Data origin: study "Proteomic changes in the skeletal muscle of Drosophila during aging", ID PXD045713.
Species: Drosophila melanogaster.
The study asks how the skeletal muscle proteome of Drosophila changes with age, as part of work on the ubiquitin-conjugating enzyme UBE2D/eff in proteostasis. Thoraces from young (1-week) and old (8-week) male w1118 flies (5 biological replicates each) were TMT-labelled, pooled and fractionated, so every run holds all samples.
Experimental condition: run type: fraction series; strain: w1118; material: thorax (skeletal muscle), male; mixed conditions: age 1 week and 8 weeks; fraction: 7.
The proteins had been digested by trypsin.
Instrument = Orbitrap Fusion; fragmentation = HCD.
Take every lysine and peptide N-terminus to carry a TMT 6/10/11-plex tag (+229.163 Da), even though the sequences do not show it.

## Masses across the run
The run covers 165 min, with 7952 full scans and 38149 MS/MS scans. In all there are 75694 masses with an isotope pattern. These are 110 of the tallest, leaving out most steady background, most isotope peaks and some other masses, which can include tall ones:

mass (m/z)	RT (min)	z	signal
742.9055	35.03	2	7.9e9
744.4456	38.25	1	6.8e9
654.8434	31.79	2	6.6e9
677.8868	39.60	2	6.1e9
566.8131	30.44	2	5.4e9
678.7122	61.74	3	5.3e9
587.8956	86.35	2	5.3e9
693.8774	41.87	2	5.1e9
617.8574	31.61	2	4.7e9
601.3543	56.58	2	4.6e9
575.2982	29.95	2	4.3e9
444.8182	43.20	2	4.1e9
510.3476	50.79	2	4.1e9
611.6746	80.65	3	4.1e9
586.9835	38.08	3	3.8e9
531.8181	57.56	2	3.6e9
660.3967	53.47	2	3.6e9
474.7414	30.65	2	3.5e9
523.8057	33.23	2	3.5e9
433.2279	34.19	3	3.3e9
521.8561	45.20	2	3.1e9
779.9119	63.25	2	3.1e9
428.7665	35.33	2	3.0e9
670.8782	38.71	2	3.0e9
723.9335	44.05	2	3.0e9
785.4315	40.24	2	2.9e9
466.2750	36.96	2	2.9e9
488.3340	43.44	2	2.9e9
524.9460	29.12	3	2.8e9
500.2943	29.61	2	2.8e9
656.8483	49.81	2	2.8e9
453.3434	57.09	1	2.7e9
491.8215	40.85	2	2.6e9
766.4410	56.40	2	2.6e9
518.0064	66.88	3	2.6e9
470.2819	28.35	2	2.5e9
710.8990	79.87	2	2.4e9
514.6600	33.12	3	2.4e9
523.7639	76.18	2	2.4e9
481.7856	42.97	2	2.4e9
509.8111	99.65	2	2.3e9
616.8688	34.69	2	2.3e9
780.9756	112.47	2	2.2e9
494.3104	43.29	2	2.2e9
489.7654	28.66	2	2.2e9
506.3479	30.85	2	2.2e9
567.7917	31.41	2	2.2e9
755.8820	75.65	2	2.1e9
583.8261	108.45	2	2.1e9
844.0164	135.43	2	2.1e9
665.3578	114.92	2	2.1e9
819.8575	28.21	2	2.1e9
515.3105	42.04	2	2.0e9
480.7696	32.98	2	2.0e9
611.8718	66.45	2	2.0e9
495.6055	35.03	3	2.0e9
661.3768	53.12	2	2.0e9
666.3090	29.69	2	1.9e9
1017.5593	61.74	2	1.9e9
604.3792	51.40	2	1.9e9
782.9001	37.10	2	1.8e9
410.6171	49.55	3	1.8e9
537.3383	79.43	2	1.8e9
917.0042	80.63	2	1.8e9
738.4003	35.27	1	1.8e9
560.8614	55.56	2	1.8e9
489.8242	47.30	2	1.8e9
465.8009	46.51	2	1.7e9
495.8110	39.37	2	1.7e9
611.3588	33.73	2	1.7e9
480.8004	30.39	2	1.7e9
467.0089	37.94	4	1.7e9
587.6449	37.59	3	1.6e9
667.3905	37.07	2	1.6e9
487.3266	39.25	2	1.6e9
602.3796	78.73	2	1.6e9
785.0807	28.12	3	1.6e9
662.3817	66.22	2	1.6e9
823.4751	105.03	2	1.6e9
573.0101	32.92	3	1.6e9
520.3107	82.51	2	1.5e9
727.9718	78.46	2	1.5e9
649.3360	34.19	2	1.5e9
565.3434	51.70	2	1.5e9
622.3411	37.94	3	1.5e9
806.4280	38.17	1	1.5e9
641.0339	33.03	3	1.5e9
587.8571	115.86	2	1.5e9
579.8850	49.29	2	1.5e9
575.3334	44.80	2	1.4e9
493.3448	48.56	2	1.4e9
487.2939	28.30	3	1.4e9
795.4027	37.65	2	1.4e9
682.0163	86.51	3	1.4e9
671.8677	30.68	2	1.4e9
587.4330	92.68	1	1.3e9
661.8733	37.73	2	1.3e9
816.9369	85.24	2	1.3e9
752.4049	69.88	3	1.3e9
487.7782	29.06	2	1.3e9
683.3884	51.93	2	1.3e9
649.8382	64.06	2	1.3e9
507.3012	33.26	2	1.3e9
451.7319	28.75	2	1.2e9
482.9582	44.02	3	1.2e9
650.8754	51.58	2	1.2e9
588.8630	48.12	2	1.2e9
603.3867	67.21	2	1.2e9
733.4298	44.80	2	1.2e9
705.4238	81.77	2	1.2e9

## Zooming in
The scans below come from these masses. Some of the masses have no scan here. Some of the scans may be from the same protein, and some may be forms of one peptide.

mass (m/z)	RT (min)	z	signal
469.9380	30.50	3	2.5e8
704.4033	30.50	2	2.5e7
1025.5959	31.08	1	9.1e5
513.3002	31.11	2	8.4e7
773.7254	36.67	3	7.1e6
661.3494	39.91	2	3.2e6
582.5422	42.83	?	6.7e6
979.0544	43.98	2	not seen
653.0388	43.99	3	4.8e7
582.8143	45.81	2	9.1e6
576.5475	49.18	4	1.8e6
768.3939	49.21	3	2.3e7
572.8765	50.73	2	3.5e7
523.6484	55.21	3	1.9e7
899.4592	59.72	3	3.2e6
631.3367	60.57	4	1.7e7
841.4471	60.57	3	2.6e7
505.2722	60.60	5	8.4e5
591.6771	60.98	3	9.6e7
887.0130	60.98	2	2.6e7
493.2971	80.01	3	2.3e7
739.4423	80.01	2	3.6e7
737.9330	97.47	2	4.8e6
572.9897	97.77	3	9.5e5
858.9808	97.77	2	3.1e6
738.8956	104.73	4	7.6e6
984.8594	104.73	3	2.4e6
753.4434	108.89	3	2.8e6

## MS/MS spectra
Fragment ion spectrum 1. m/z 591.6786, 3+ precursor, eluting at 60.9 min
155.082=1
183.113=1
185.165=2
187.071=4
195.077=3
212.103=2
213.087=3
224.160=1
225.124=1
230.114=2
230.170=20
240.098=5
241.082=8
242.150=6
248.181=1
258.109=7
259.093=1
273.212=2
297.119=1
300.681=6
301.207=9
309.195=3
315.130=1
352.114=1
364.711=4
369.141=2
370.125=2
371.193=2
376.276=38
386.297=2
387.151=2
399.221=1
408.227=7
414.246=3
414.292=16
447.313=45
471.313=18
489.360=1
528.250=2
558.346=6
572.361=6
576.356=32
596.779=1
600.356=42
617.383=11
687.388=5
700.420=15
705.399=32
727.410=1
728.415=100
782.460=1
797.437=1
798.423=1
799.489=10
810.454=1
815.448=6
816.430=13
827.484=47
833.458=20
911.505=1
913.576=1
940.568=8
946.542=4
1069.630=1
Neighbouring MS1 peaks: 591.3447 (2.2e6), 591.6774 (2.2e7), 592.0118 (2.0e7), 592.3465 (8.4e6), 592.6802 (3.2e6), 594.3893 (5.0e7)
Matches:
1) ALGEQVIQEEAK	almost certain
Source protein: Fatty acyl-CoA reductase (anon-WO0140519.58, Q9VG86)
Matched peaks: 187.071 int. GE; 224.160 y2 2+; 230.114 int. EQ-CO; 230.170 intact tag; 240.098 int. EQ-H2O; 241.082 int. EE-H2O; 242.150 int. IQ; 258.109 int. EQ; 259.093 int. EE; 273.212 a1; 297.119 int. GEQ-H2O; 301.207 b1; 315.130 int. GEQ; 369.141 int. QEE-H2O; 371.193 int. IQE; 376.276 y1; 386.297 a2; 387.151 int. QEE; 408.227 y5-H2O 2+; 414.292 b2; 447.313 y2; 471.313 b3; 558.346 y3-H2O; 572.361 a4; 576.356 y3; 600.356 b4; 687.388 y4-H2O; 700.420 a5; 705.399 y4; 728.415 b5; 799.489 a6; 810.454 b6-NH3; 815.448 y5-H2O; 816.430 y5-NH3; 827.484 b6; 833.458 y5; 940.568 b7; 946.542 y6

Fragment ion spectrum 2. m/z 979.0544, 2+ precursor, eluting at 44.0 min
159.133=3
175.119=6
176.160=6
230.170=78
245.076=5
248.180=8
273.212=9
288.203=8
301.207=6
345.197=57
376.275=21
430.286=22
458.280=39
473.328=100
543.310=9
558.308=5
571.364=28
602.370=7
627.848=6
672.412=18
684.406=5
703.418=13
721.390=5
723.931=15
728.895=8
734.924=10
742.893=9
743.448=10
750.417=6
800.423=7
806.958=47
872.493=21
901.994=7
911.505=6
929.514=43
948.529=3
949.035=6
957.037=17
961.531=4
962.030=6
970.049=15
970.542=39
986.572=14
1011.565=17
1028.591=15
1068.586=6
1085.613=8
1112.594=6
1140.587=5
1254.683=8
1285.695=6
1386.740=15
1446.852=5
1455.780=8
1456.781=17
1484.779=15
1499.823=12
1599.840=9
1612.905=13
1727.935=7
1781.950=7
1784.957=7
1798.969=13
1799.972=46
Matches:
1) DIITAERPETEPK	almost certain
Source protein: Neprilysin-2 (Nep2, A0A0B4K692)
Matched peaks: 230.170 intact tag; 345.197 b1; 376.275 y1; 430.286 a2; 458.280 b2; 473.328 y2; 543.310 y7 2+; 571.364 b3; 602.370 y3; 627.848 b9 2+; 672.412 b4; 703.418 y4; 742.893 b11 2+; 743.448 b5; 750.417 y11 2+; 806.958 y12 2+; 872.493 b6; 911.505 y6-H2O; 929.514 y6; 970.049 prec-H2O 2+; 970.542 prec-NH3 2+; 1011.565 b7-NH3; 1028.591 b7; 1068.586 y7-NH3; 1085.613 y7; 1254.683 b9; 1285.695 y9; 1386.740 y10; 1456.781 a11; 1484.779 b11; 1499.823 y11; 1612.905 y12

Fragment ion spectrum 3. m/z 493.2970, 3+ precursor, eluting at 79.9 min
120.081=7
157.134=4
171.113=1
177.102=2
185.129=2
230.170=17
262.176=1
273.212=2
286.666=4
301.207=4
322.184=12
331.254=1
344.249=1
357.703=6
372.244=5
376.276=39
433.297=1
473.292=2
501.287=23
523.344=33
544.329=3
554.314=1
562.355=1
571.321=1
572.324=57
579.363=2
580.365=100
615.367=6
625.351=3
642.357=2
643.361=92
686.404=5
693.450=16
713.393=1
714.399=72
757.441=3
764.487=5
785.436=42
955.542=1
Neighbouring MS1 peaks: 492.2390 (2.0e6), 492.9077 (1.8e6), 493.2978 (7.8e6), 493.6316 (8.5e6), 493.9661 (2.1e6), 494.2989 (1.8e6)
Matches:
1) AAEAAAALGFK	almost certain
Source protein: Uncharacterized protein, isoform C (BcDNA:RE30346, Q9VCD9)
Matched peaks: 120.081 immonium F; 157.134 int. AL-CO; 171.113 int. LG; 185.129 int. AL; 230.170 intact tag; 262.176 y2 2+; 273.212 a1; 301.207 b1; 344.249 a2; 372.244 b2; 376.276 y1; 473.292 a3; 501.287 b3; 523.344 y2; 544.329 a4; 554.314 b4-H2O; 562.355 y3-H2O; 572.324 b4; 580.365 y3; 615.367 a5; 625.351 b5-H2O; 643.361 b5; 686.404 a6; 693.450 y4; 714.399 b6; 757.441 a7; 764.487 y5; 785.436 b7; 955.542 b9

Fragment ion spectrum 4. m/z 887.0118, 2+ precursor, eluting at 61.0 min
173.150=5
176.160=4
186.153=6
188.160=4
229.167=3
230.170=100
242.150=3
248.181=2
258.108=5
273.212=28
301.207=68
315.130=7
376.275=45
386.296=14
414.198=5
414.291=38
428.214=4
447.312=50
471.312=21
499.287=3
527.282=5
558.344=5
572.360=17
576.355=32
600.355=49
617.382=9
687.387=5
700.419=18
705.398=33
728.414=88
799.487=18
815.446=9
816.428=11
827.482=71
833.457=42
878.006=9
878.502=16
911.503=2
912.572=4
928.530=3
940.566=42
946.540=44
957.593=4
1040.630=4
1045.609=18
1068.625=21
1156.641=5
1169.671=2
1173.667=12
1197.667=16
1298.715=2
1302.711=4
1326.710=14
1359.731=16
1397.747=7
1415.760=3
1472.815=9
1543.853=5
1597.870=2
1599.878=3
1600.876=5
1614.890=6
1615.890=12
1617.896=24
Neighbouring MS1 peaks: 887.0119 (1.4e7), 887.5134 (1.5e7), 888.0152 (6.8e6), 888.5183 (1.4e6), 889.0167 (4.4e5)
Same neutral mass as scan 1, in a different charge state and at about the same time. Shared peaks include scan 1's b6, b7, y1, y2, y3, y4, y5 and y6.
Matches:
1) ALGEQVIQEEAK	almost certain
Source protein: Fatty acyl-CoA reductase (anon-WO0140519.58, Q9VG86)
Matched peaks: 230.170 intact tag; 242.150 int. IQ; 258.108 int. EQ; 273.212 a1; 301.207 b1; 315.130 int. GEQ; 376.275 y1; 386.296 a2; 414.198 int. GEQV; 414.291 b2; 428.214 int. LGEQ; 447.312 y2; 471.312 b3; 558.344 y3-H2O; 572.360 a4; 576.355 y3; 600.355 b4; 687.387 y4-H2O; 700.419 a5; 705.398 y4; 728.414 b5; 799.487 a6; 815.446 y5-H2O; 816.428 y5-NH3; 827.482 b6; 833.457 y5; 878.006 prec-H2O 2+; 878.502 prec-NH3 2+; 912.572 a7; 928.530 y6-H2O; 940.566 b7; 946.540 y6; 1040.630 a8; 1045.609 y7; 1068.625 b8; 1156.641 y8-NH3; 1169.671 a9; 1173.667 y8; 1197.667 b9; 1298.715 a10; 1302.711 y9; 1326.710 b10; 1359.731 y10; 1397.747 b11; 1472.815 y11

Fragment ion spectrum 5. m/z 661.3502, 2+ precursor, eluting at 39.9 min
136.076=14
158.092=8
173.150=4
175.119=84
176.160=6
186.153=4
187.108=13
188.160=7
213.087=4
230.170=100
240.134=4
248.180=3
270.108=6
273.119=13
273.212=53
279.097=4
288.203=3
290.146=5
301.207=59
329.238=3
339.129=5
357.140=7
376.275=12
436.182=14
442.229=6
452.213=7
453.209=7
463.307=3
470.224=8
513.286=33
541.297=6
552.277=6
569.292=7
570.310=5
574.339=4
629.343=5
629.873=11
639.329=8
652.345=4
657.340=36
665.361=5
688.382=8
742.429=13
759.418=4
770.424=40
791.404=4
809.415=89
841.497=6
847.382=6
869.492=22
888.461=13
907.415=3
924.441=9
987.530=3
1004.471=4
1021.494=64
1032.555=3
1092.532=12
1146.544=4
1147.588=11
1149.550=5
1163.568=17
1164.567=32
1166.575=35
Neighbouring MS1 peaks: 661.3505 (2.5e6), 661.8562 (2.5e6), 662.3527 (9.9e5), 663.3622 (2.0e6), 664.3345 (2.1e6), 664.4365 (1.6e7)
Matches:
1) APDGSLVYDR	almost certain
Source protein: Metastasis-associated protein MTA3 (MTA1-like, A0A0B4KG70)
Matched peaks: 136.076 immonium Y; 158.092 y1-NH3; 175.119 y1; 213.087 int. PD; 230.170 intact tag; 270.108 int. PDG; 273.119 y2-NH3; 273.212 a1; 279.097 int. YD; 290.146 y2; 301.207 b1; 357.140 int. PDGS; 436.182 y3-NH3; 453.209 y3; 470.224 int. PDGSL; 513.286 b3; 552.277 y4; 569.292 int. PDGSLV; 570.310 b4; 629.343 a5; 639.329 b5-H2O; 652.345 prec-H2O 2+; 657.340 b5; 665.361 y5; 742.429 a6; 770.424 b6; 791.404 y7-H2O; 809.415 y7; 841.497 a7; 869.492 b7; 907.415 y8-NH3; 924.441 y8; 1004.471 y9-NH3; 1021.494 y9; 1032.555 b8; 1147.588 b9

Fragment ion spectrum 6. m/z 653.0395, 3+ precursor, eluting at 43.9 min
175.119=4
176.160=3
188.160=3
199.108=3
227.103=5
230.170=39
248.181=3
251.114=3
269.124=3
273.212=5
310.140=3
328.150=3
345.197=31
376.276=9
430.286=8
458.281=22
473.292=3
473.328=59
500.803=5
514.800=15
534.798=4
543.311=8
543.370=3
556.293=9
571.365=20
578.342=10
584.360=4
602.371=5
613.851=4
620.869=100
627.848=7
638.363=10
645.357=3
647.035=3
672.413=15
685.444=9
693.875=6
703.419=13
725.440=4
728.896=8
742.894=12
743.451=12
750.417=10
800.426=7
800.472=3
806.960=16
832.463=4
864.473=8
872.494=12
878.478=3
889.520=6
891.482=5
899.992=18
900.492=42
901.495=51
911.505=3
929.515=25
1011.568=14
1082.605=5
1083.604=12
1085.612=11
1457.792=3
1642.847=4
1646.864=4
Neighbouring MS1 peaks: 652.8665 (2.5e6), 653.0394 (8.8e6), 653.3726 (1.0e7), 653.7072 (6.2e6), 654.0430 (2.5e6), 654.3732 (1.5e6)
Same neutral mass as scan 2, in a different charge state and at about the same time. Shared peaks include scan 2's y2, y3, y4, y6, y7, y7 2+, y11 2+ and y12 2+.
Matches:
1) DIITAERPETEPK	almost certain
Source protein: Neprilysin-2 (Nep2, A0A0B4K692)
Matched peaks: 199.108 int. PE-CO; 227.103 int. PE; 230.170 intact tag; 310.140 int. PET-H2O; 328.150 int. PET; 345.197 b1; 376.276 y1; 430.286 a2; 458.281 b2; 473.328 y2; 514.800 b7 2+; 534.798 y7-NH3 2+; 543.311 y7 2+; 543.370 a3; 571.365 b3; 584.360 y3-H2O; 602.371 y3; 627.848 b9 2+; 647.035 prec-H2O 3+; 672.413 b4; 693.875 y10 2+; 703.419 y4; 725.440 b5-H2O; 742.894 b11 2+; 743.451 b5; 750.417 y11 2+; 806.960 y12 2+; 832.463 y5; 872.494 b6; 911.505 y6-H2O; 929.515 y6; 1011.568 b7-NH3; 1085.612 y7

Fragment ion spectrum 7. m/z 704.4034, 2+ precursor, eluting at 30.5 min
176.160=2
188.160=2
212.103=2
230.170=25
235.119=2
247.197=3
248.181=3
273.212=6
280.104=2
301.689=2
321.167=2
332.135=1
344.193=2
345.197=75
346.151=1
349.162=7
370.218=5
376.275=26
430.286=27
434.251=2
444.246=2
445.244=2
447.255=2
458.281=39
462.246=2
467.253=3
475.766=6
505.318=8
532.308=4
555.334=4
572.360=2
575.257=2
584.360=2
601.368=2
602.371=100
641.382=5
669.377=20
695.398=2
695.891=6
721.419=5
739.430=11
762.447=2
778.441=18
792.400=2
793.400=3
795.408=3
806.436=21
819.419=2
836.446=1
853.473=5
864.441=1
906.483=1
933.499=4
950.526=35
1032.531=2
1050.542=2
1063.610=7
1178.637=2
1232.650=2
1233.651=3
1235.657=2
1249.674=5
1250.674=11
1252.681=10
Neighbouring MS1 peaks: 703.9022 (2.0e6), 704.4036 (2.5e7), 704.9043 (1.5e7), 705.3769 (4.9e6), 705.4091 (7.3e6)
Matches:
1) DIPNHPEK	almost certain
Source protein: Sulfurtransferase (Tst1, Q9VG33)
Matched peaks: 212.103 int. PN; 230.170 intact tag; 235.119 int. HP; 345.197 b1; 349.162 int. PNH; 370.218 y4 2+; 376.275 y1; 430.286 a2; 458.281 b2; 462.246 int. IPNH; 467.253 y6-NH3 2+; 475.766 y6 2+; 505.318 y2; 532.308 y7 2+; 555.334 b3; 575.257 int. PNHPE; 584.360 y3-H2O; 602.371 y3; 641.382 a4; 669.377 b4; 695.398 prec-H2O 2+; 695.891 prec-NH3 2+; 721.419 y4-H2O; 739.430 y4; 778.441 a5; 806.436 b5; 836.446 y5-NH3; 853.473 y5; 933.499 y6-NH3; 950.526 y6; 1032.531 b7; 1063.610 y7

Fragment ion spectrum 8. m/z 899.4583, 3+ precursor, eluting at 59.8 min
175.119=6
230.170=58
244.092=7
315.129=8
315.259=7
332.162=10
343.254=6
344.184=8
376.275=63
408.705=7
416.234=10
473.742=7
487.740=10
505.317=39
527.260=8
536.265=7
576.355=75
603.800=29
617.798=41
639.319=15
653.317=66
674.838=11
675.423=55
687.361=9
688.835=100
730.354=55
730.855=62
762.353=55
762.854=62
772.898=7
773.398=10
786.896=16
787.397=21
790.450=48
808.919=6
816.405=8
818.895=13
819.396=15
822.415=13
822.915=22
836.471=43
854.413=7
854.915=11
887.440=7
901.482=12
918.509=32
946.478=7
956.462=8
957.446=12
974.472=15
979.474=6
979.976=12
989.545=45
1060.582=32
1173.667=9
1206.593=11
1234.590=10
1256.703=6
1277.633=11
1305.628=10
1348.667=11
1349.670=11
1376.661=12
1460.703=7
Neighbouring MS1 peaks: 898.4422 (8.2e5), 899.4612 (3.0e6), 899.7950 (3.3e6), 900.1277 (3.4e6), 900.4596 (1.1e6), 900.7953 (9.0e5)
Matches:
1) ADRDEASPYAAM(ox)LAAQDVAEK	almost certain
Source protein: Small ribosomal subunit protein uS11A (RpS14a, C0HKA0)
Matched peaks: 230.170 intact tag; 244.092 int. QD; 315.129 int. AQD; 332.162 int. PYA; 344.184 b4 2+; 376.275 y1; 408.705 b5 2+; 416.234 b2; 487.740 b7 2+; 505.317 y2; 527.260 b8-H2O 2+; 536.265 b8 2+; 576.355 y3; 617.798 b9 2+; 653.317 b10 2+; 675.423 y4; 687.361 b4; 688.835 b11 2+; 762.353 b12 2+; 762.854 b12 2+ isotope; 790.450 y5; 816.405 b5; 818.895 b13 2+; 819.396 b13 2+ isotope; 854.413 b14 2+; 854.915 b14 2+ isotope; 887.440 b6; 901.482 y6-NH3; 918.509 y6; 946.478 a7; 956.462 b7-H2O; 957.446 b7-NH3; 974.472 b7; 989.545 y7; 1060.582 y8; 1173.667 y9; 1206.593 a9; 1234.590 b9; 1256.703 y10-CH4SO; 1277.633 a10; 1305.628 b10; 1348.667 a11; 1349.670 a11 isotope; 1376.661 b11

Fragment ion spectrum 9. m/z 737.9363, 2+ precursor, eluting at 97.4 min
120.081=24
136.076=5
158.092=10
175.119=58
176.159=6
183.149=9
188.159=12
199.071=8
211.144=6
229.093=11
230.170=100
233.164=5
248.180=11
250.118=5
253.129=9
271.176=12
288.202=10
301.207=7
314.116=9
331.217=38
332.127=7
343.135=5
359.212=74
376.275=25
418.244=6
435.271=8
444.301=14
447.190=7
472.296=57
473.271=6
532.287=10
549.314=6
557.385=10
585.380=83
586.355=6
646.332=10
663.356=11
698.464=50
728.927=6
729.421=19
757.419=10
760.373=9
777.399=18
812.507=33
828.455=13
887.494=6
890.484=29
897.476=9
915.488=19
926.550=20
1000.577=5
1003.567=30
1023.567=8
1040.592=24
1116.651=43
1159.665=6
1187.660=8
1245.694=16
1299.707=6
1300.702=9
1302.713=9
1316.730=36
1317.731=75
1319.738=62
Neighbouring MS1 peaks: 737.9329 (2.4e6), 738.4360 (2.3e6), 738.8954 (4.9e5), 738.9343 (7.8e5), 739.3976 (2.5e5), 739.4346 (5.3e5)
Matches:
1) ELLLNNNFLR	almost certain
Source protein: poly(A)-specific ribonuclease (twin, Q8IMX1)
Matched peaks: 120.081 immonium F; 158.092 y1-NH3; 175.119 y1; 229.093 int. NN; 230.170 intact tag; 271.176 y2-NH3; 288.202 y2; 331.217 a1; 343.135 int. NNN; 359.212 b1; 418.244 y3-NH3; 435.271 y3; 444.301 a2; 472.296 b2; 532.287 y4-NH3; 549.314 y4; 557.385 a3; 585.380 b3; 646.332 y5-NH3; 663.356 y5; 698.464 b4; 728.927 prec-H2O 2+; 729.421 prec-NH3 2+; 760.373 y6-NH3; 777.399 y6; 812.507 b5; 890.484 y7; 926.550 b6; 1003.567 y8; 1023.567 b7-NH3; 1040.592 b7; 1116.651 y9; 1159.665 a8; 1187.660 b8

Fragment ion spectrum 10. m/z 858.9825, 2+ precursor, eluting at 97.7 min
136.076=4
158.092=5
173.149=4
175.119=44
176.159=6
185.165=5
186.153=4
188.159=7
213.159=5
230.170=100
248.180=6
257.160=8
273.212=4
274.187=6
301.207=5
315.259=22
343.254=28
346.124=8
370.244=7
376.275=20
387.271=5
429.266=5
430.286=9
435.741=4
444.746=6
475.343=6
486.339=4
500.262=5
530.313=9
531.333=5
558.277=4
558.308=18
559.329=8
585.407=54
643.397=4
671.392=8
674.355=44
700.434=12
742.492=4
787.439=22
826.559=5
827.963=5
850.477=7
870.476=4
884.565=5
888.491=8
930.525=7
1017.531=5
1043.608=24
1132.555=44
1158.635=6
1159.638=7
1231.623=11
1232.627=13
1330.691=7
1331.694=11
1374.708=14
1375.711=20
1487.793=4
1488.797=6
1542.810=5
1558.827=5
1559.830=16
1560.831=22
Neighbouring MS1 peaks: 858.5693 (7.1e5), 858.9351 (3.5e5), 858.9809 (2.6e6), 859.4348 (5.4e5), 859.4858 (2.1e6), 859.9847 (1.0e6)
Matches:
1) LSEDLTEDVVLVR	almost certain
Source protein: Amino acid transporter (Eaat2, E1JHQ6)
Matched peaks: 158.092 y1-NH3; 175.119 y1; 185.165 int. VL-CO; 213.159 int. VL; 230.170 intact tag; 257.160 y2-NH3; 274.187 y2; 315.259 a1; 343.254 b1; 346.124 int. TED; 370.244 y3-NH3; 387.271 y3; 430.286 b2; 486.339 y4; 531.333 a3; 559.329 b3; 585.407 y5; 674.355 b4; 700.434 y6; 787.439 b5; 870.476 b6-H2O; 888.491 b6; 930.525 y8; 1017.531 b7; 1043.608 y9; 1132.555 b8; 1158.635 y10; 1159.638 y10 isotope; 1231.623 b9; 1232.627 b9 isotope; 1330.691 b10; 1331.694 b10 isotope; 1374.708 y12; 1375.711 y12 isotope

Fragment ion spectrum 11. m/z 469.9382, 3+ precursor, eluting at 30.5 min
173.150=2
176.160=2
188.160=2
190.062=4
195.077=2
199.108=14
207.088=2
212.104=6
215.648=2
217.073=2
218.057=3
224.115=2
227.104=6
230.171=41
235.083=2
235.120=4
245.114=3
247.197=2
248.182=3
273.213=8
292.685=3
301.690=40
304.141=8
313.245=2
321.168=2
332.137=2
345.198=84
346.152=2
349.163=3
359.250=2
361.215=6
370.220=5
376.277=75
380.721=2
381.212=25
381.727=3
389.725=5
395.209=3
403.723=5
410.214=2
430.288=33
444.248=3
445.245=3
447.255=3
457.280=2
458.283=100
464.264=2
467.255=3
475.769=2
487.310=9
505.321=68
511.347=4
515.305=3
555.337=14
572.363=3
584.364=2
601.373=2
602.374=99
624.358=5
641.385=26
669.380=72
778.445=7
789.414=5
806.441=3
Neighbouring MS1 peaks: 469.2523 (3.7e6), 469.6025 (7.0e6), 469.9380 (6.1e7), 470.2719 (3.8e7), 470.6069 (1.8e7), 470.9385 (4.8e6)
Same neutral mass as scan 7, at another charge and at about the same time. Recurring here: scan 7's b3, b4, b5, y1, y2, y3, y4 2+ and y6 2+.
Matches:
1) DIPNHPEK	almost certain
Source protein: Sulfurtransferase (Tst1, Q9VG33)
Matched peaks: 199.108 int. PE-CO; 212.104 int. PN; 227.104 int. PE; 230.171 intact tag; 235.120 int. HP; 292.685 y3-H2O 2+; 301.690 y3 2+; 345.198 b1; 349.163 int. PNH; 359.250 y1-NH3; 361.215 y4-H2O 2+; 370.220 y4 2+; 376.277 y1; 395.209 b5-NH3 2+; 403.723 b5 2+; 430.288 a2; 458.283 b2; 464.264 prec-NH3 3+; 467.255 y6-NH3 2+; 475.769 y6 2+; 487.310 y2-H2O; 505.321 y2; 555.337 b3; 584.364 y3-H2O; 602.374 y3; 641.385 a4; 669.380 b4; 778.445 a5; 789.414 b5-NH3; 806.441 b5

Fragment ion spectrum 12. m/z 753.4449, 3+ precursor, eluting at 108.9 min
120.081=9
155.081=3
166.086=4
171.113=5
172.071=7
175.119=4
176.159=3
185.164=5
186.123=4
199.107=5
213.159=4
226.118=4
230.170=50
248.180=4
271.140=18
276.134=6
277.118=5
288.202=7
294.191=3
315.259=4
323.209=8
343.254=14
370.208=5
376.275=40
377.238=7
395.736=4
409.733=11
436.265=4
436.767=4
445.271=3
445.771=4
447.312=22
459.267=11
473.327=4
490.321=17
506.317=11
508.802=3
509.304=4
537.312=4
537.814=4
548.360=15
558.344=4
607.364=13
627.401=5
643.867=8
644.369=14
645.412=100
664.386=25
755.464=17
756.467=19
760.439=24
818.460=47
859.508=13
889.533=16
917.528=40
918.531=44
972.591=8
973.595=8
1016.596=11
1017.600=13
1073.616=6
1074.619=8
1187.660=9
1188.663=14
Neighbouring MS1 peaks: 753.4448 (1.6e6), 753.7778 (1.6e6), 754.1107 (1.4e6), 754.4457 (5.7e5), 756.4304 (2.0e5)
Matches:
1) LYTGPGVVGNVLVDPTAK	almost certain
Source protein: Mannose-1-phosphate guanylyltransferase catalytic subunit beta (Gmppb, Q7JZB4)
Matched peaks: 155.081 int. GP; 171.113 int. PT-CO; 172.071 int. GN; 185.164 int. VL-CO; 199.107 int. PT; 213.159 int. VL; 230.170 intact tag; 271.140 int. VGN; 315.259 a1; 323.209 y4 2+; 343.254 b1; 370.208 int. VVGN; 376.275 y1; 447.312 y2; 506.317 b2; 548.360 y3; 607.364 b3; 627.401 y4-H2O; 645.412 y4; 664.386 b4; 760.439 y5; 818.460 b6; 859.508 y6; 889.533 a7; 917.528 b7; 918.531 b7 isotope; 972.591 y7; 973.595 y7 isotope; 1016.596 b8; 1017.600 b8 isotope; 1073.616 b9; 1187.660 b10

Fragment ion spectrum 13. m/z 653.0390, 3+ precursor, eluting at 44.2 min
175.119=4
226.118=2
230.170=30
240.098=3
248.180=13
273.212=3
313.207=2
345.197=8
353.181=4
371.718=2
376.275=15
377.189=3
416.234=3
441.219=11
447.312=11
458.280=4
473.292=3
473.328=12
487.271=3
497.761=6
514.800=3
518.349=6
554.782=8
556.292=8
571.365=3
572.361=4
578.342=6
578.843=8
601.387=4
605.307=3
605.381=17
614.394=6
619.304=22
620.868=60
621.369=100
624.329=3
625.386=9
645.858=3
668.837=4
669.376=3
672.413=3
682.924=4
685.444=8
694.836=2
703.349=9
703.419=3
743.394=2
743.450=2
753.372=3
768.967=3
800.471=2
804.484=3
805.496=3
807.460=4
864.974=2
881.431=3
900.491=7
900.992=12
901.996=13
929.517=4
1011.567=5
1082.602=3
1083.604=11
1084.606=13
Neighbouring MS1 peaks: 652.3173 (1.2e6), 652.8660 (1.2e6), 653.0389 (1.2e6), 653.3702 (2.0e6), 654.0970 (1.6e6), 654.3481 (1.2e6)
Same neutral mass as scan 2, in a different charge state and at about the same time. The peaks in common include that scan's b2, b3, b4, b5, y1, y2, y4 and y6.
Matches:
1) DIITAERPETEPK	highly likely
Source protein: Neprilysin-2 (Nep2, A0A0B4K692)
Matched peaks: 230.170 intact tag; 345.197 b1; 376.275 y1; 458.280 b2; 473.328 y2; 514.800 b7 2+; 571.365 b3; 672.413 b4; 703.419 y4; 743.450 b5; 929.517 y6; 1011.567 b7-NH3

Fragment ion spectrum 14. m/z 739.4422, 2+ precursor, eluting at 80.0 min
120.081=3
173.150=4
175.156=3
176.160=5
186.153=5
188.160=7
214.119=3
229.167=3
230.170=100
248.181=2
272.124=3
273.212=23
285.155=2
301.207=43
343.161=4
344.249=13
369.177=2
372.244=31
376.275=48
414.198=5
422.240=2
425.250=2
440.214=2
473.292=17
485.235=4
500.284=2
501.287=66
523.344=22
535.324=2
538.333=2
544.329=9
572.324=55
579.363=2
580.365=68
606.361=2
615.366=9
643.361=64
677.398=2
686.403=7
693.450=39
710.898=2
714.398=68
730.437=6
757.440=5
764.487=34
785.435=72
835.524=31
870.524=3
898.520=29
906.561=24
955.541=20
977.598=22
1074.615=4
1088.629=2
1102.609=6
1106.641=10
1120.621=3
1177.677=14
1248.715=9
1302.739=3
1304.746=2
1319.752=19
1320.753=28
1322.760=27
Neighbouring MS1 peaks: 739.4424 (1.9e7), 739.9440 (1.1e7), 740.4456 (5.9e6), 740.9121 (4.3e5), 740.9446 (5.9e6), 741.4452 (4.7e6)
Same neutral mass as scan 3, in a different charge state and at about the same time. Shared peaks include scan 3's b6, b7, b9, y1, y2, y3, y4 and y5.
Matches:
1) AAEAAAALGFK	almost certain
Source protein: Uncharacterized protein, isoform C (BcDNA:RE30346, Q9VCD9)
Matched peaks: 120.081 immonium F; 214.119 int. AAA; 230.170 intact tag; 272.124 int. AEA; 273.212 a1; 285.155 int. AAAA; 301.207 b1; 343.161 int. AEAA; 344.249 a2; 372.244 b2; 376.275 y1; 473.292 a3; 501.287 b3; 523.344 y2; 544.329 a4; 572.324 b4; 580.365 y3; 615.366 a5; 643.361 b5; 686.403 a6; 693.450 y4; 714.398 b6; 730.437 prec-H2O 2+; 757.440 a7; 764.487 y5; 785.435 b7; 835.524 y6; 870.524 a8; 898.520 b8; 906.561 y7; 955.541 b9; 977.598 y8; 1074.615 a10; 1088.629 y9-H2O; 1102.609 b10; 1106.641 y9; 1177.677 y10

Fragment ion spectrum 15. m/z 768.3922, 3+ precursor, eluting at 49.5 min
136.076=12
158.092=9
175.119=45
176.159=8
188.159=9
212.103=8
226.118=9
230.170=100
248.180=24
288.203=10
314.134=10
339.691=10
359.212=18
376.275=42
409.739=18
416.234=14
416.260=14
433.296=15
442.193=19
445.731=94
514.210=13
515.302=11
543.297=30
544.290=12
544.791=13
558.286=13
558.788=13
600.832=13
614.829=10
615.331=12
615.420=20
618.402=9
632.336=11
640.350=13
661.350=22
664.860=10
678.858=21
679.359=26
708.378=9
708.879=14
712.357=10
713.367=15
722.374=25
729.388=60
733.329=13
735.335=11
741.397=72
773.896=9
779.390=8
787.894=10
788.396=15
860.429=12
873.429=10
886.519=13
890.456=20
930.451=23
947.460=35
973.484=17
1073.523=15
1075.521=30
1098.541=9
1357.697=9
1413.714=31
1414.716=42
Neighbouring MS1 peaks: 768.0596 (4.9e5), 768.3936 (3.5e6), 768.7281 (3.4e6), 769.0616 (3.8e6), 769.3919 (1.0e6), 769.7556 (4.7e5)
Matches:
1) EYRPDGPALQSMPSEQIR	almost certain
Source protein: Eukaryotic translation initiation factor 3 subunit A (eIF3a, Q9VN25)
Matched peaks: 136.076 immonium Y; 158.092 y1-NH3; 175.119 y1; 226.118 int. GPA; 230.170 intact tag; 288.203 y2; 314.134 int. PSE; 339.691 b3 2+; 359.212 b1; 416.260 y3; 442.193 int. PSEQ; 445.731 b5 2+; 558.286 b8 2+; 558.788 b8 2+ isotope; 614.829 b9 2+; 615.331 b9 2+ isotope; 632.336 y5; 661.350 b3-NH3; 678.858 b10 2+; 679.359 b10 2+ isotope; 712.357 y6-NH3; 713.367 b11-H2O 2+; 722.374 b11 2+; 729.388 y6; 787.894 b12 2+; 788.396 b12 2+ isotope; 860.429 y7; 873.429 b5-NH3; 890.456 b5; 930.451 b6-NH3; 1075.521 y9; 1098.541 b8-NH3; 1413.714 y13; 1414.716 y13 isotope

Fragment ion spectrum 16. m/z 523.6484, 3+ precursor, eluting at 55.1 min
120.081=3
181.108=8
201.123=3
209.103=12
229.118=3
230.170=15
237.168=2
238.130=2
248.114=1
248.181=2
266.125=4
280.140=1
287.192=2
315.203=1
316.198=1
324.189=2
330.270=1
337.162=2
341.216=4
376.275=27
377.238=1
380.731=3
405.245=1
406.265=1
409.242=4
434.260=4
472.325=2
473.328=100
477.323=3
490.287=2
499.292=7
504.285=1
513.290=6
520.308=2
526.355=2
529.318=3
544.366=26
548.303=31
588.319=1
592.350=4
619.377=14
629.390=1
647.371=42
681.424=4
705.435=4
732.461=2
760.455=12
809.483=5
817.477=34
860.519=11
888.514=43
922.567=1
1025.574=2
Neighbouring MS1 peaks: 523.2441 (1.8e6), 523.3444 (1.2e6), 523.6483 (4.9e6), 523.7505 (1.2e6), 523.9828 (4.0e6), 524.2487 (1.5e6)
Matches:
1) GFNVIGAHAPK	almost certain
Source protein: Peptidoglycan-recognition protein LB (PGRP-LB, Q8INK6)
Matched peaks: 120.081 immonium F; 181.108 int. AH-CO; 209.103 int. AH; 230.170 intact tag; 237.168 y2 2+; 266.125 int. GAH; 280.140 int. AHA; 287.192 b1; 337.162 int. GAHA; 341.216 y4 2+; 376.275 y1; 405.245 y6 2+; 406.265 a2; 434.260 b2; 473.328 y2; 504.285 b8-H2O 2+; 513.290 b8 2+; 520.308 a3; 526.355 y3-H2O; 544.366 y3; 548.303 b3; 619.377 a4; 647.371 b4; 681.424 y4; 732.461 a5; 760.455 b5; 809.483 y6; 817.477 b6; 860.519 a7; 888.514 b7; 922.567 y7; 1025.574 b8

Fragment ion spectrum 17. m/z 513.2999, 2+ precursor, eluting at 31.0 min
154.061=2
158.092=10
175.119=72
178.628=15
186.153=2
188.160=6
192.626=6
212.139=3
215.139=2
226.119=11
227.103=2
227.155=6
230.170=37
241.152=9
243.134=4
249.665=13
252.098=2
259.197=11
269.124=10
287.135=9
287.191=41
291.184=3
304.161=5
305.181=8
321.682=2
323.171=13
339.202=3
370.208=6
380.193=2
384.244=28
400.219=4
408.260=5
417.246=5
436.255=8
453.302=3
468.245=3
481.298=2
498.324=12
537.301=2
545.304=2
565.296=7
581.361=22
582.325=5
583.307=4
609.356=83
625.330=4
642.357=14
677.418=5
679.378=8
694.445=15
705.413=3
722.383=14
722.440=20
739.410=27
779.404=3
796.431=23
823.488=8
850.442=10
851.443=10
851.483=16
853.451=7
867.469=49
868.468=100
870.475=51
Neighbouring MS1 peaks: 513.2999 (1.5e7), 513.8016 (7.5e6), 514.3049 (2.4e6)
Matches:
1) GPPQIER	almost certain
Source protein: RH02620p (Dmel\CG10680, Q9VIQ5)
Matched peaks: 158.092 y1-NH3; 175.119 y1; 215.139 int. IE-CO; 226.119 int. PQ; 230.170 intact tag; 243.134 int. IE; 259.197 a1; 287.135 y2-NH3; 287.191 b1; 304.161 y2; 321.682 y5 2+; 323.171 int. PPQ; 339.202 int. PQI; 370.208 y6 2+; 384.244 b2; 400.219 y3-NH3; 417.246 y3; 436.255 int. PPQI; 453.302 a3; 468.245 int. PQIE; 481.298 b3; 545.304 y4; 565.296 int. PPQIE; 581.361 a4; 609.356 b4; 625.330 y5-NH3; 642.357 y5; 694.445 a5; 705.413 b5-NH3; 722.383 y6-NH3; 722.440 b5; 739.410 y6; 823.488 a6; 851.483 b6

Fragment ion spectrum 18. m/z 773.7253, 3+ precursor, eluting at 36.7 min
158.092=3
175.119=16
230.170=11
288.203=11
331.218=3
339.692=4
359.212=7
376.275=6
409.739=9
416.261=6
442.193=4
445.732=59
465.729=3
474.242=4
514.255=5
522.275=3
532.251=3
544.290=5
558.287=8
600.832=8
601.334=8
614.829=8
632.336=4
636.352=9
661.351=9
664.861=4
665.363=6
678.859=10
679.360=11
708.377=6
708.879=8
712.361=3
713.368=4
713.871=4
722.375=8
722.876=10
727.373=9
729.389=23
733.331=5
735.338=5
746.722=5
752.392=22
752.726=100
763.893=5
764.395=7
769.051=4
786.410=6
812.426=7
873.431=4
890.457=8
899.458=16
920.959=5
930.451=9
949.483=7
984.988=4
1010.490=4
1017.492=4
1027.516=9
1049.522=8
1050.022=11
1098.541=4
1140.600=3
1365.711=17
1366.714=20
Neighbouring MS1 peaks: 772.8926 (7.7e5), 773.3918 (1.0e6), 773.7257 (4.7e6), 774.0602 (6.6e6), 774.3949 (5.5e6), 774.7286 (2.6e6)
Compared with scan 15, this peptide measures about 16.00 Da heavier. Shared peaks include scan 15's b9 2+, b10 2+, b11 2+, y1, y2, y3, y5 and y6.
Matches:
1) EYRPDGPALQSM(ox)PSEQIR	almost certain
Source protein: Eukaryotic translation initiation factor 3 subunit A (eIF3a, Q9VN25)
Matched peaks: 158.092 y1-NH3; 175.119 y1; 230.170 intact tag; 288.203 y2; 331.218 a1; 339.692 b3 2+; 359.212 b1; 416.261 y3; 442.193 int. PSEQ; 445.732 b5 2+; 465.729 b6-NH3 2+; 474.242 b6 2+; 514.255 b7-NH3 2+; 522.275 b2; 532.251 int. YRPD; 558.287 b8 2+; 614.829 b9 2+; 632.336 y5; 661.351 b3-NH3; 678.859 b10 2+; 679.360 b10 2+ isotope; 712.361 y6-NH3; 713.368 b11-H2O 2+; 713.871 b11-H2O 2+ isotope; 722.375 b11 2+; 722.876 b11 2+ isotope; 729.389 y6; 752.392 prec-CH4SO 3+; 812.426 y7-CH4SO; 873.431 b5-NH3; 890.457 b5; 899.458 y8-CH4SO; 930.451 b6-NH3; 1027.516 y9-CH4SO; 1098.541 b8-NH3; 1140.600 y10-CH4SO; 1365.711 y13-CH4SO; 1366.714 y13-CH4SO isotope

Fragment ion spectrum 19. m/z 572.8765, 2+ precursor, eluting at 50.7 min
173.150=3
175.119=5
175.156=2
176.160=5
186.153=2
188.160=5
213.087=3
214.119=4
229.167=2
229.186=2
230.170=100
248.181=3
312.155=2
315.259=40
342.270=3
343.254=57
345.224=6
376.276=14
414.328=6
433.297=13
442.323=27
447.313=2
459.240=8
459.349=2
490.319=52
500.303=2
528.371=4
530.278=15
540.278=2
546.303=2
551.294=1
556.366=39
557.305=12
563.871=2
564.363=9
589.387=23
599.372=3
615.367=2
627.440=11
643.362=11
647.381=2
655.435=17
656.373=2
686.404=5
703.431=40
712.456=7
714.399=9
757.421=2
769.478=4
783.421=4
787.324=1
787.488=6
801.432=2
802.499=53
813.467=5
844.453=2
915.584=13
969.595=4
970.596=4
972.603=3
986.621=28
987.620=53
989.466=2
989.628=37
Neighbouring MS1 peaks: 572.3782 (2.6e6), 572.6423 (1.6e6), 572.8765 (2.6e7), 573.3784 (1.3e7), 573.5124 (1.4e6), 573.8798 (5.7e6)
Matches:
1) IVNVGGK	almost certain
Source protein: small monomeric GTPase (Rab4-RB, B5RJE3)
Matched peaks: 214.119 int. VN; 230.170 intact tag; 315.259 a1; 343.254 b1; 376.276 y1; 414.328 a2; 433.297 y2; 442.323 b2; 490.319 y3; 528.371 a3; 556.366 b3; 563.871 prec-H2O 2+; 564.363 prec-NH3 2+; 589.387 y4; 627.440 a4; 655.435 b4; 686.404 y5-NH3; 703.431 y5; 712.456 b5; 769.478 b6; 802.499 y6

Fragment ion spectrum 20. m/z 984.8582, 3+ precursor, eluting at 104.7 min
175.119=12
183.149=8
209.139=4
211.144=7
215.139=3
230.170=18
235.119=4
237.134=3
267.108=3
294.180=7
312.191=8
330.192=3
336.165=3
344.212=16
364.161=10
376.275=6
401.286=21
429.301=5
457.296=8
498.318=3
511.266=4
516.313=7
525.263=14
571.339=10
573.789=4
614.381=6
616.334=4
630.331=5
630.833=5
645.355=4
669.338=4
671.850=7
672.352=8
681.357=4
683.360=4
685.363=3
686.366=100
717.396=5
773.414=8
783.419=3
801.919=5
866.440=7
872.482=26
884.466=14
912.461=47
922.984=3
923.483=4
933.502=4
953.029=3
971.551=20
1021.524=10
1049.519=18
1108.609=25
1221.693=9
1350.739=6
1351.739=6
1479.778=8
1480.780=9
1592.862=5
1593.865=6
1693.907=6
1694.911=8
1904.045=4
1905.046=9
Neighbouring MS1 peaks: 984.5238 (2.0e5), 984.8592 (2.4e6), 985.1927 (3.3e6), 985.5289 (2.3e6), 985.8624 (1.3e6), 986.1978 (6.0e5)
Matches:
1) NINDPEHPLTLEELHVVQEDLIR	almost certain
Source protein: MIP18 family protein galla-2 (galla-2, Q9VTC4)
Matched peaks: 175.119 y1; 183.149 int. PL-CO; 209.139 int. HV-CO; 211.144 int. PL; 215.139 int. LT; 230.170 intact tag; 235.119 int. HP; 237.134 int. HV; 267.108 int. EH; 294.180 int. PLT-H2O; 312.191 int. PLT; 344.212 b1; 364.161 int. PEH; 401.286 y3; 429.301 a2; 457.296 b2; 516.313 y4; 525.263 b7 2+; 571.339 b3; 573.789 b8 2+; 630.331 b9 2+; 630.833 b9 2+ isotope; 645.355 y5; 669.338 b4-NH3; 671.850 b10-H2O 2+; 672.352 b10-H2O 2+ isotope; 683.360 int. PLTLEE; 686.366 b4; 773.414 y6; 783.419 b5; 801.919 b12 2+; 866.440 b13 2+; 872.482 y7; 884.466 a6; 912.461 b6; 922.984 b14 2+; 923.483 b14 2+ isotope; 971.551 y8; 1021.524 a7; 1049.519 b7; 1108.609 y9; 1221.693 y10; 1350.739 y11; 1351.739 y11 isotope; 1479.778 y12; 1480.780 y12 isotope; 1592.862 y13; 1593.865 y13 isotope; 1693.907 y14; 1694.911 y14 isotope; 1904.045 y16; 1905.046 y16 isotope

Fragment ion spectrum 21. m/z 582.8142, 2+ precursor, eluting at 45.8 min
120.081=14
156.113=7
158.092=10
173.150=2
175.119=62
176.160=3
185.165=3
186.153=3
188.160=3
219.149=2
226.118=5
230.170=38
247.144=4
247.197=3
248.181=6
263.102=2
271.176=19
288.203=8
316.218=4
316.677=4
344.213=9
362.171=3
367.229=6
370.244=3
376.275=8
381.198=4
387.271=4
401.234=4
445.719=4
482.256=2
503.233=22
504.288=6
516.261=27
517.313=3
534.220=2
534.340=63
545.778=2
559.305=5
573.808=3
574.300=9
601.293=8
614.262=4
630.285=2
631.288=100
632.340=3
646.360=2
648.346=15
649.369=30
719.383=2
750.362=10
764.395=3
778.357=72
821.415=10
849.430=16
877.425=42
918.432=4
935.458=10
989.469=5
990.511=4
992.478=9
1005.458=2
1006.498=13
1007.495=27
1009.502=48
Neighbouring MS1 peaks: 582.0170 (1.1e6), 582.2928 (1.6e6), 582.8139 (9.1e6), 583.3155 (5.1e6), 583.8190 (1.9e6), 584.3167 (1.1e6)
Matches:
1) NGDDFVIR	almost certain
Source protein: CAP, isoform AC (CAP, A0A6M3QH40)
Matched peaks: 120.081 immonium F; 158.092 y1-NH3; 175.119 y1; 219.149 int. FV-CO; 230.170 intact tag; 247.144 int. FV; 263.102 int. DF; 271.176 y2-NH3; 288.203 y2; 316.218 a1; 316.677 y5-NH3 2+; 344.213 b1; 362.171 int. DFV; 370.244 y3-NH3; 387.271 y3; 401.234 b2; 516.261 b3; 517.313 y4-NH3; 534.340 y4; 573.808 prec-H2O 2+; 574.300 prec-NH3 2+; 614.262 b4-NH3; 631.288 b4; 632.340 y5-NH3; 649.369 y5; 750.362 a5; 764.395 y6; 778.357 b5; 821.415 y7; 849.430 a6; 877.425 b6; 990.511 b7

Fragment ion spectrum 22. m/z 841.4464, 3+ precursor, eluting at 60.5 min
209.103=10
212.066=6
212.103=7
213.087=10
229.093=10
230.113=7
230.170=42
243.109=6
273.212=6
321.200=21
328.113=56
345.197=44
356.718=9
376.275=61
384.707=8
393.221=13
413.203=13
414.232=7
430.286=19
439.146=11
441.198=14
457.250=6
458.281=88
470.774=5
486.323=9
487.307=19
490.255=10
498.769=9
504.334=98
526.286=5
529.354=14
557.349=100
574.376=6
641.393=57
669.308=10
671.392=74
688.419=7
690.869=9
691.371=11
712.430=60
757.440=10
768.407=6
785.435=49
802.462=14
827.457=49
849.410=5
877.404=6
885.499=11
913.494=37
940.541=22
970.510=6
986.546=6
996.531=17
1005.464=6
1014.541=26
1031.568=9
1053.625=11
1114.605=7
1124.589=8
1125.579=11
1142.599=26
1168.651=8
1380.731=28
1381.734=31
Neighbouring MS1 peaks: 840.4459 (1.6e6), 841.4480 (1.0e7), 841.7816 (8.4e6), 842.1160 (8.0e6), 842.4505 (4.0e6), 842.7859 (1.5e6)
Matches:
1) DLVNNQTQPDDLLDAHQK	almost certain
Source protein: CAP, isoform AC (CAP, A0A6M3QH40)
Matched peaks: 209.103 int. AH; 212.103 int. QT-H2O; 213.087 int. PD; 229.093 int. NN; 230.113 int. QT; 230.170 intact tag; 243.109 int. NQ; 321.200 y3 2+; 328.113 int. PDD; 345.197 b1; 356.718 y4 2+; 376.275 y1; 414.232 y5 2+; 430.286 a2; 441.198 int. PDDL; 458.281 b2; 470.774 y6 2+; 486.323 y2-H2O; 487.307 y2-NH3; 504.334 y2; 529.354 a3; 557.349 b3; 641.393 y3; 669.308 int. PDDLLD; 671.392 b4; 690.869 y10 2+; 691.371 y10 2+ isotope; 712.430 y4; 757.440 a5; 768.407 b5-NH3; 785.435 b5; 827.457 y5; 885.499 a6; 913.494 b6; 940.541 y6; 986.546 a7; 996.531 b7-H2O; 1014.541 b7; 1053.625 y7; 1114.605 a8; 1124.589 b8-H2O; 1125.579 b8-NH3; 1142.599 b8; 1168.651 y8; 1380.731 y10; 1381.734 y10 isotope

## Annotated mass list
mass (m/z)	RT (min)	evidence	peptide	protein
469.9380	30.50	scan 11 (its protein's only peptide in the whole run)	DIPNHPEK	Tst1 (rests on one peptide)
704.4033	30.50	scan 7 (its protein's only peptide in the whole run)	DIPNHPEK	Tst1 (rests on one peptide)
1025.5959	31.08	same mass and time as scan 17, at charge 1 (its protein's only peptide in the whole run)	GPPQIER	RH02620p (Q9VIQ5) (rests on one peptide)
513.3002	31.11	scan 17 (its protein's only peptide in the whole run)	GPPQIER	RH02620p (Q9VIQ5) (rests on one peptide)
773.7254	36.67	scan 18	EYRPDGPALQSM(ox)PSEQIR	eIF3a
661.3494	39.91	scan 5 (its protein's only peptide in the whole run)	APDGSLVYDR	MTA1-like (rests on one peptide)
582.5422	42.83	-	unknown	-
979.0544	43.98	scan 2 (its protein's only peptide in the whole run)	DIITAERPETEPK	Nep2 (rests on one peptide)
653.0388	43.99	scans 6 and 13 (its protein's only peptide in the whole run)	DIITAERPETEPK	Nep2 (rests on one peptide)
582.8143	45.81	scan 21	NGDDFVIR	CAP
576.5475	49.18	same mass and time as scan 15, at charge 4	EYRPDGPALQSMPSEQIR	eIF3a
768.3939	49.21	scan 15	EYRPDGPALQSMPSEQIR	eIF3a
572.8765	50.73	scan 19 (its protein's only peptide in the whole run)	IVNVGGK	Rab4-RB (rests on one peptide)
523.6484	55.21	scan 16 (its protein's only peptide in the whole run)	GFNVIGAHAPK	PGRP-LB (rests on one peptide)
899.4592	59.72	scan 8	ADRDEASPYAAM(ox)LAAQDVAEK	RpS14a
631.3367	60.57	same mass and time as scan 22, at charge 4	DLVNNQTQPDDLLDAHQK	CAP
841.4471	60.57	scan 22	DLVNNQTQPDDLLDAHQK	CAP
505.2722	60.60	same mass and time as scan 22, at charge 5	DLVNNQTQPDDLLDAHQK	CAP
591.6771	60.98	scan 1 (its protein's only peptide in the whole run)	ALGEQVIQEEAK	Fatty acyl-CoA reductase (Q9VG86) (rests on one peptide)
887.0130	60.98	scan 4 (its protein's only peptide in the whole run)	ALGEQVIQEEAK	Fatty acyl-CoA reductase (Q9VG86) (rests on one peptide)
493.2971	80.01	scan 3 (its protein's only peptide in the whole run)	AAEAAAALGFK	Uncharacterized protein, isoform C (Q9VCD9) (rests on one peptide)
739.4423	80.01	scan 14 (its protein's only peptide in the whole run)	AAEAAAALGFK	Uncharacterized protein, isoform C (Q9VCD9) (rests on one peptide)
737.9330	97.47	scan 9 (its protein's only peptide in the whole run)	ELLLNNNFLR	twin (rests on one peptide)
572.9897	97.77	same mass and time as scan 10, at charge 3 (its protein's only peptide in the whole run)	LSEDLTEDVVLVR	Eaat2 (rests on one peptide)
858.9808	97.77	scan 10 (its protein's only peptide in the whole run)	LSEDLTEDVVLVR	Eaat2 (rests on one peptide)
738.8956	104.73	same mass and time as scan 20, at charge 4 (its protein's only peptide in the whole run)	NINDPEHPLTLEELHVVQEDLIR	galla-2 (rests on one peptide)
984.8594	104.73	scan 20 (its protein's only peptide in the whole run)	NINDPEHPLTLEELHVVQEDLIR	galla-2 (rests on one peptide)
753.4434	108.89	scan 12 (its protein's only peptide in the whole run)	LYTGPGVVGNVLVDPTAK	Gmppb (rests on one peptide)

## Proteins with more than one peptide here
- Scans 21 and 22: 2 peptides of CAP, isoform AC (CAP, A0A6M3QH40). These scans cover residues 1009-1026 and 2000-2007 of its 2568 residues.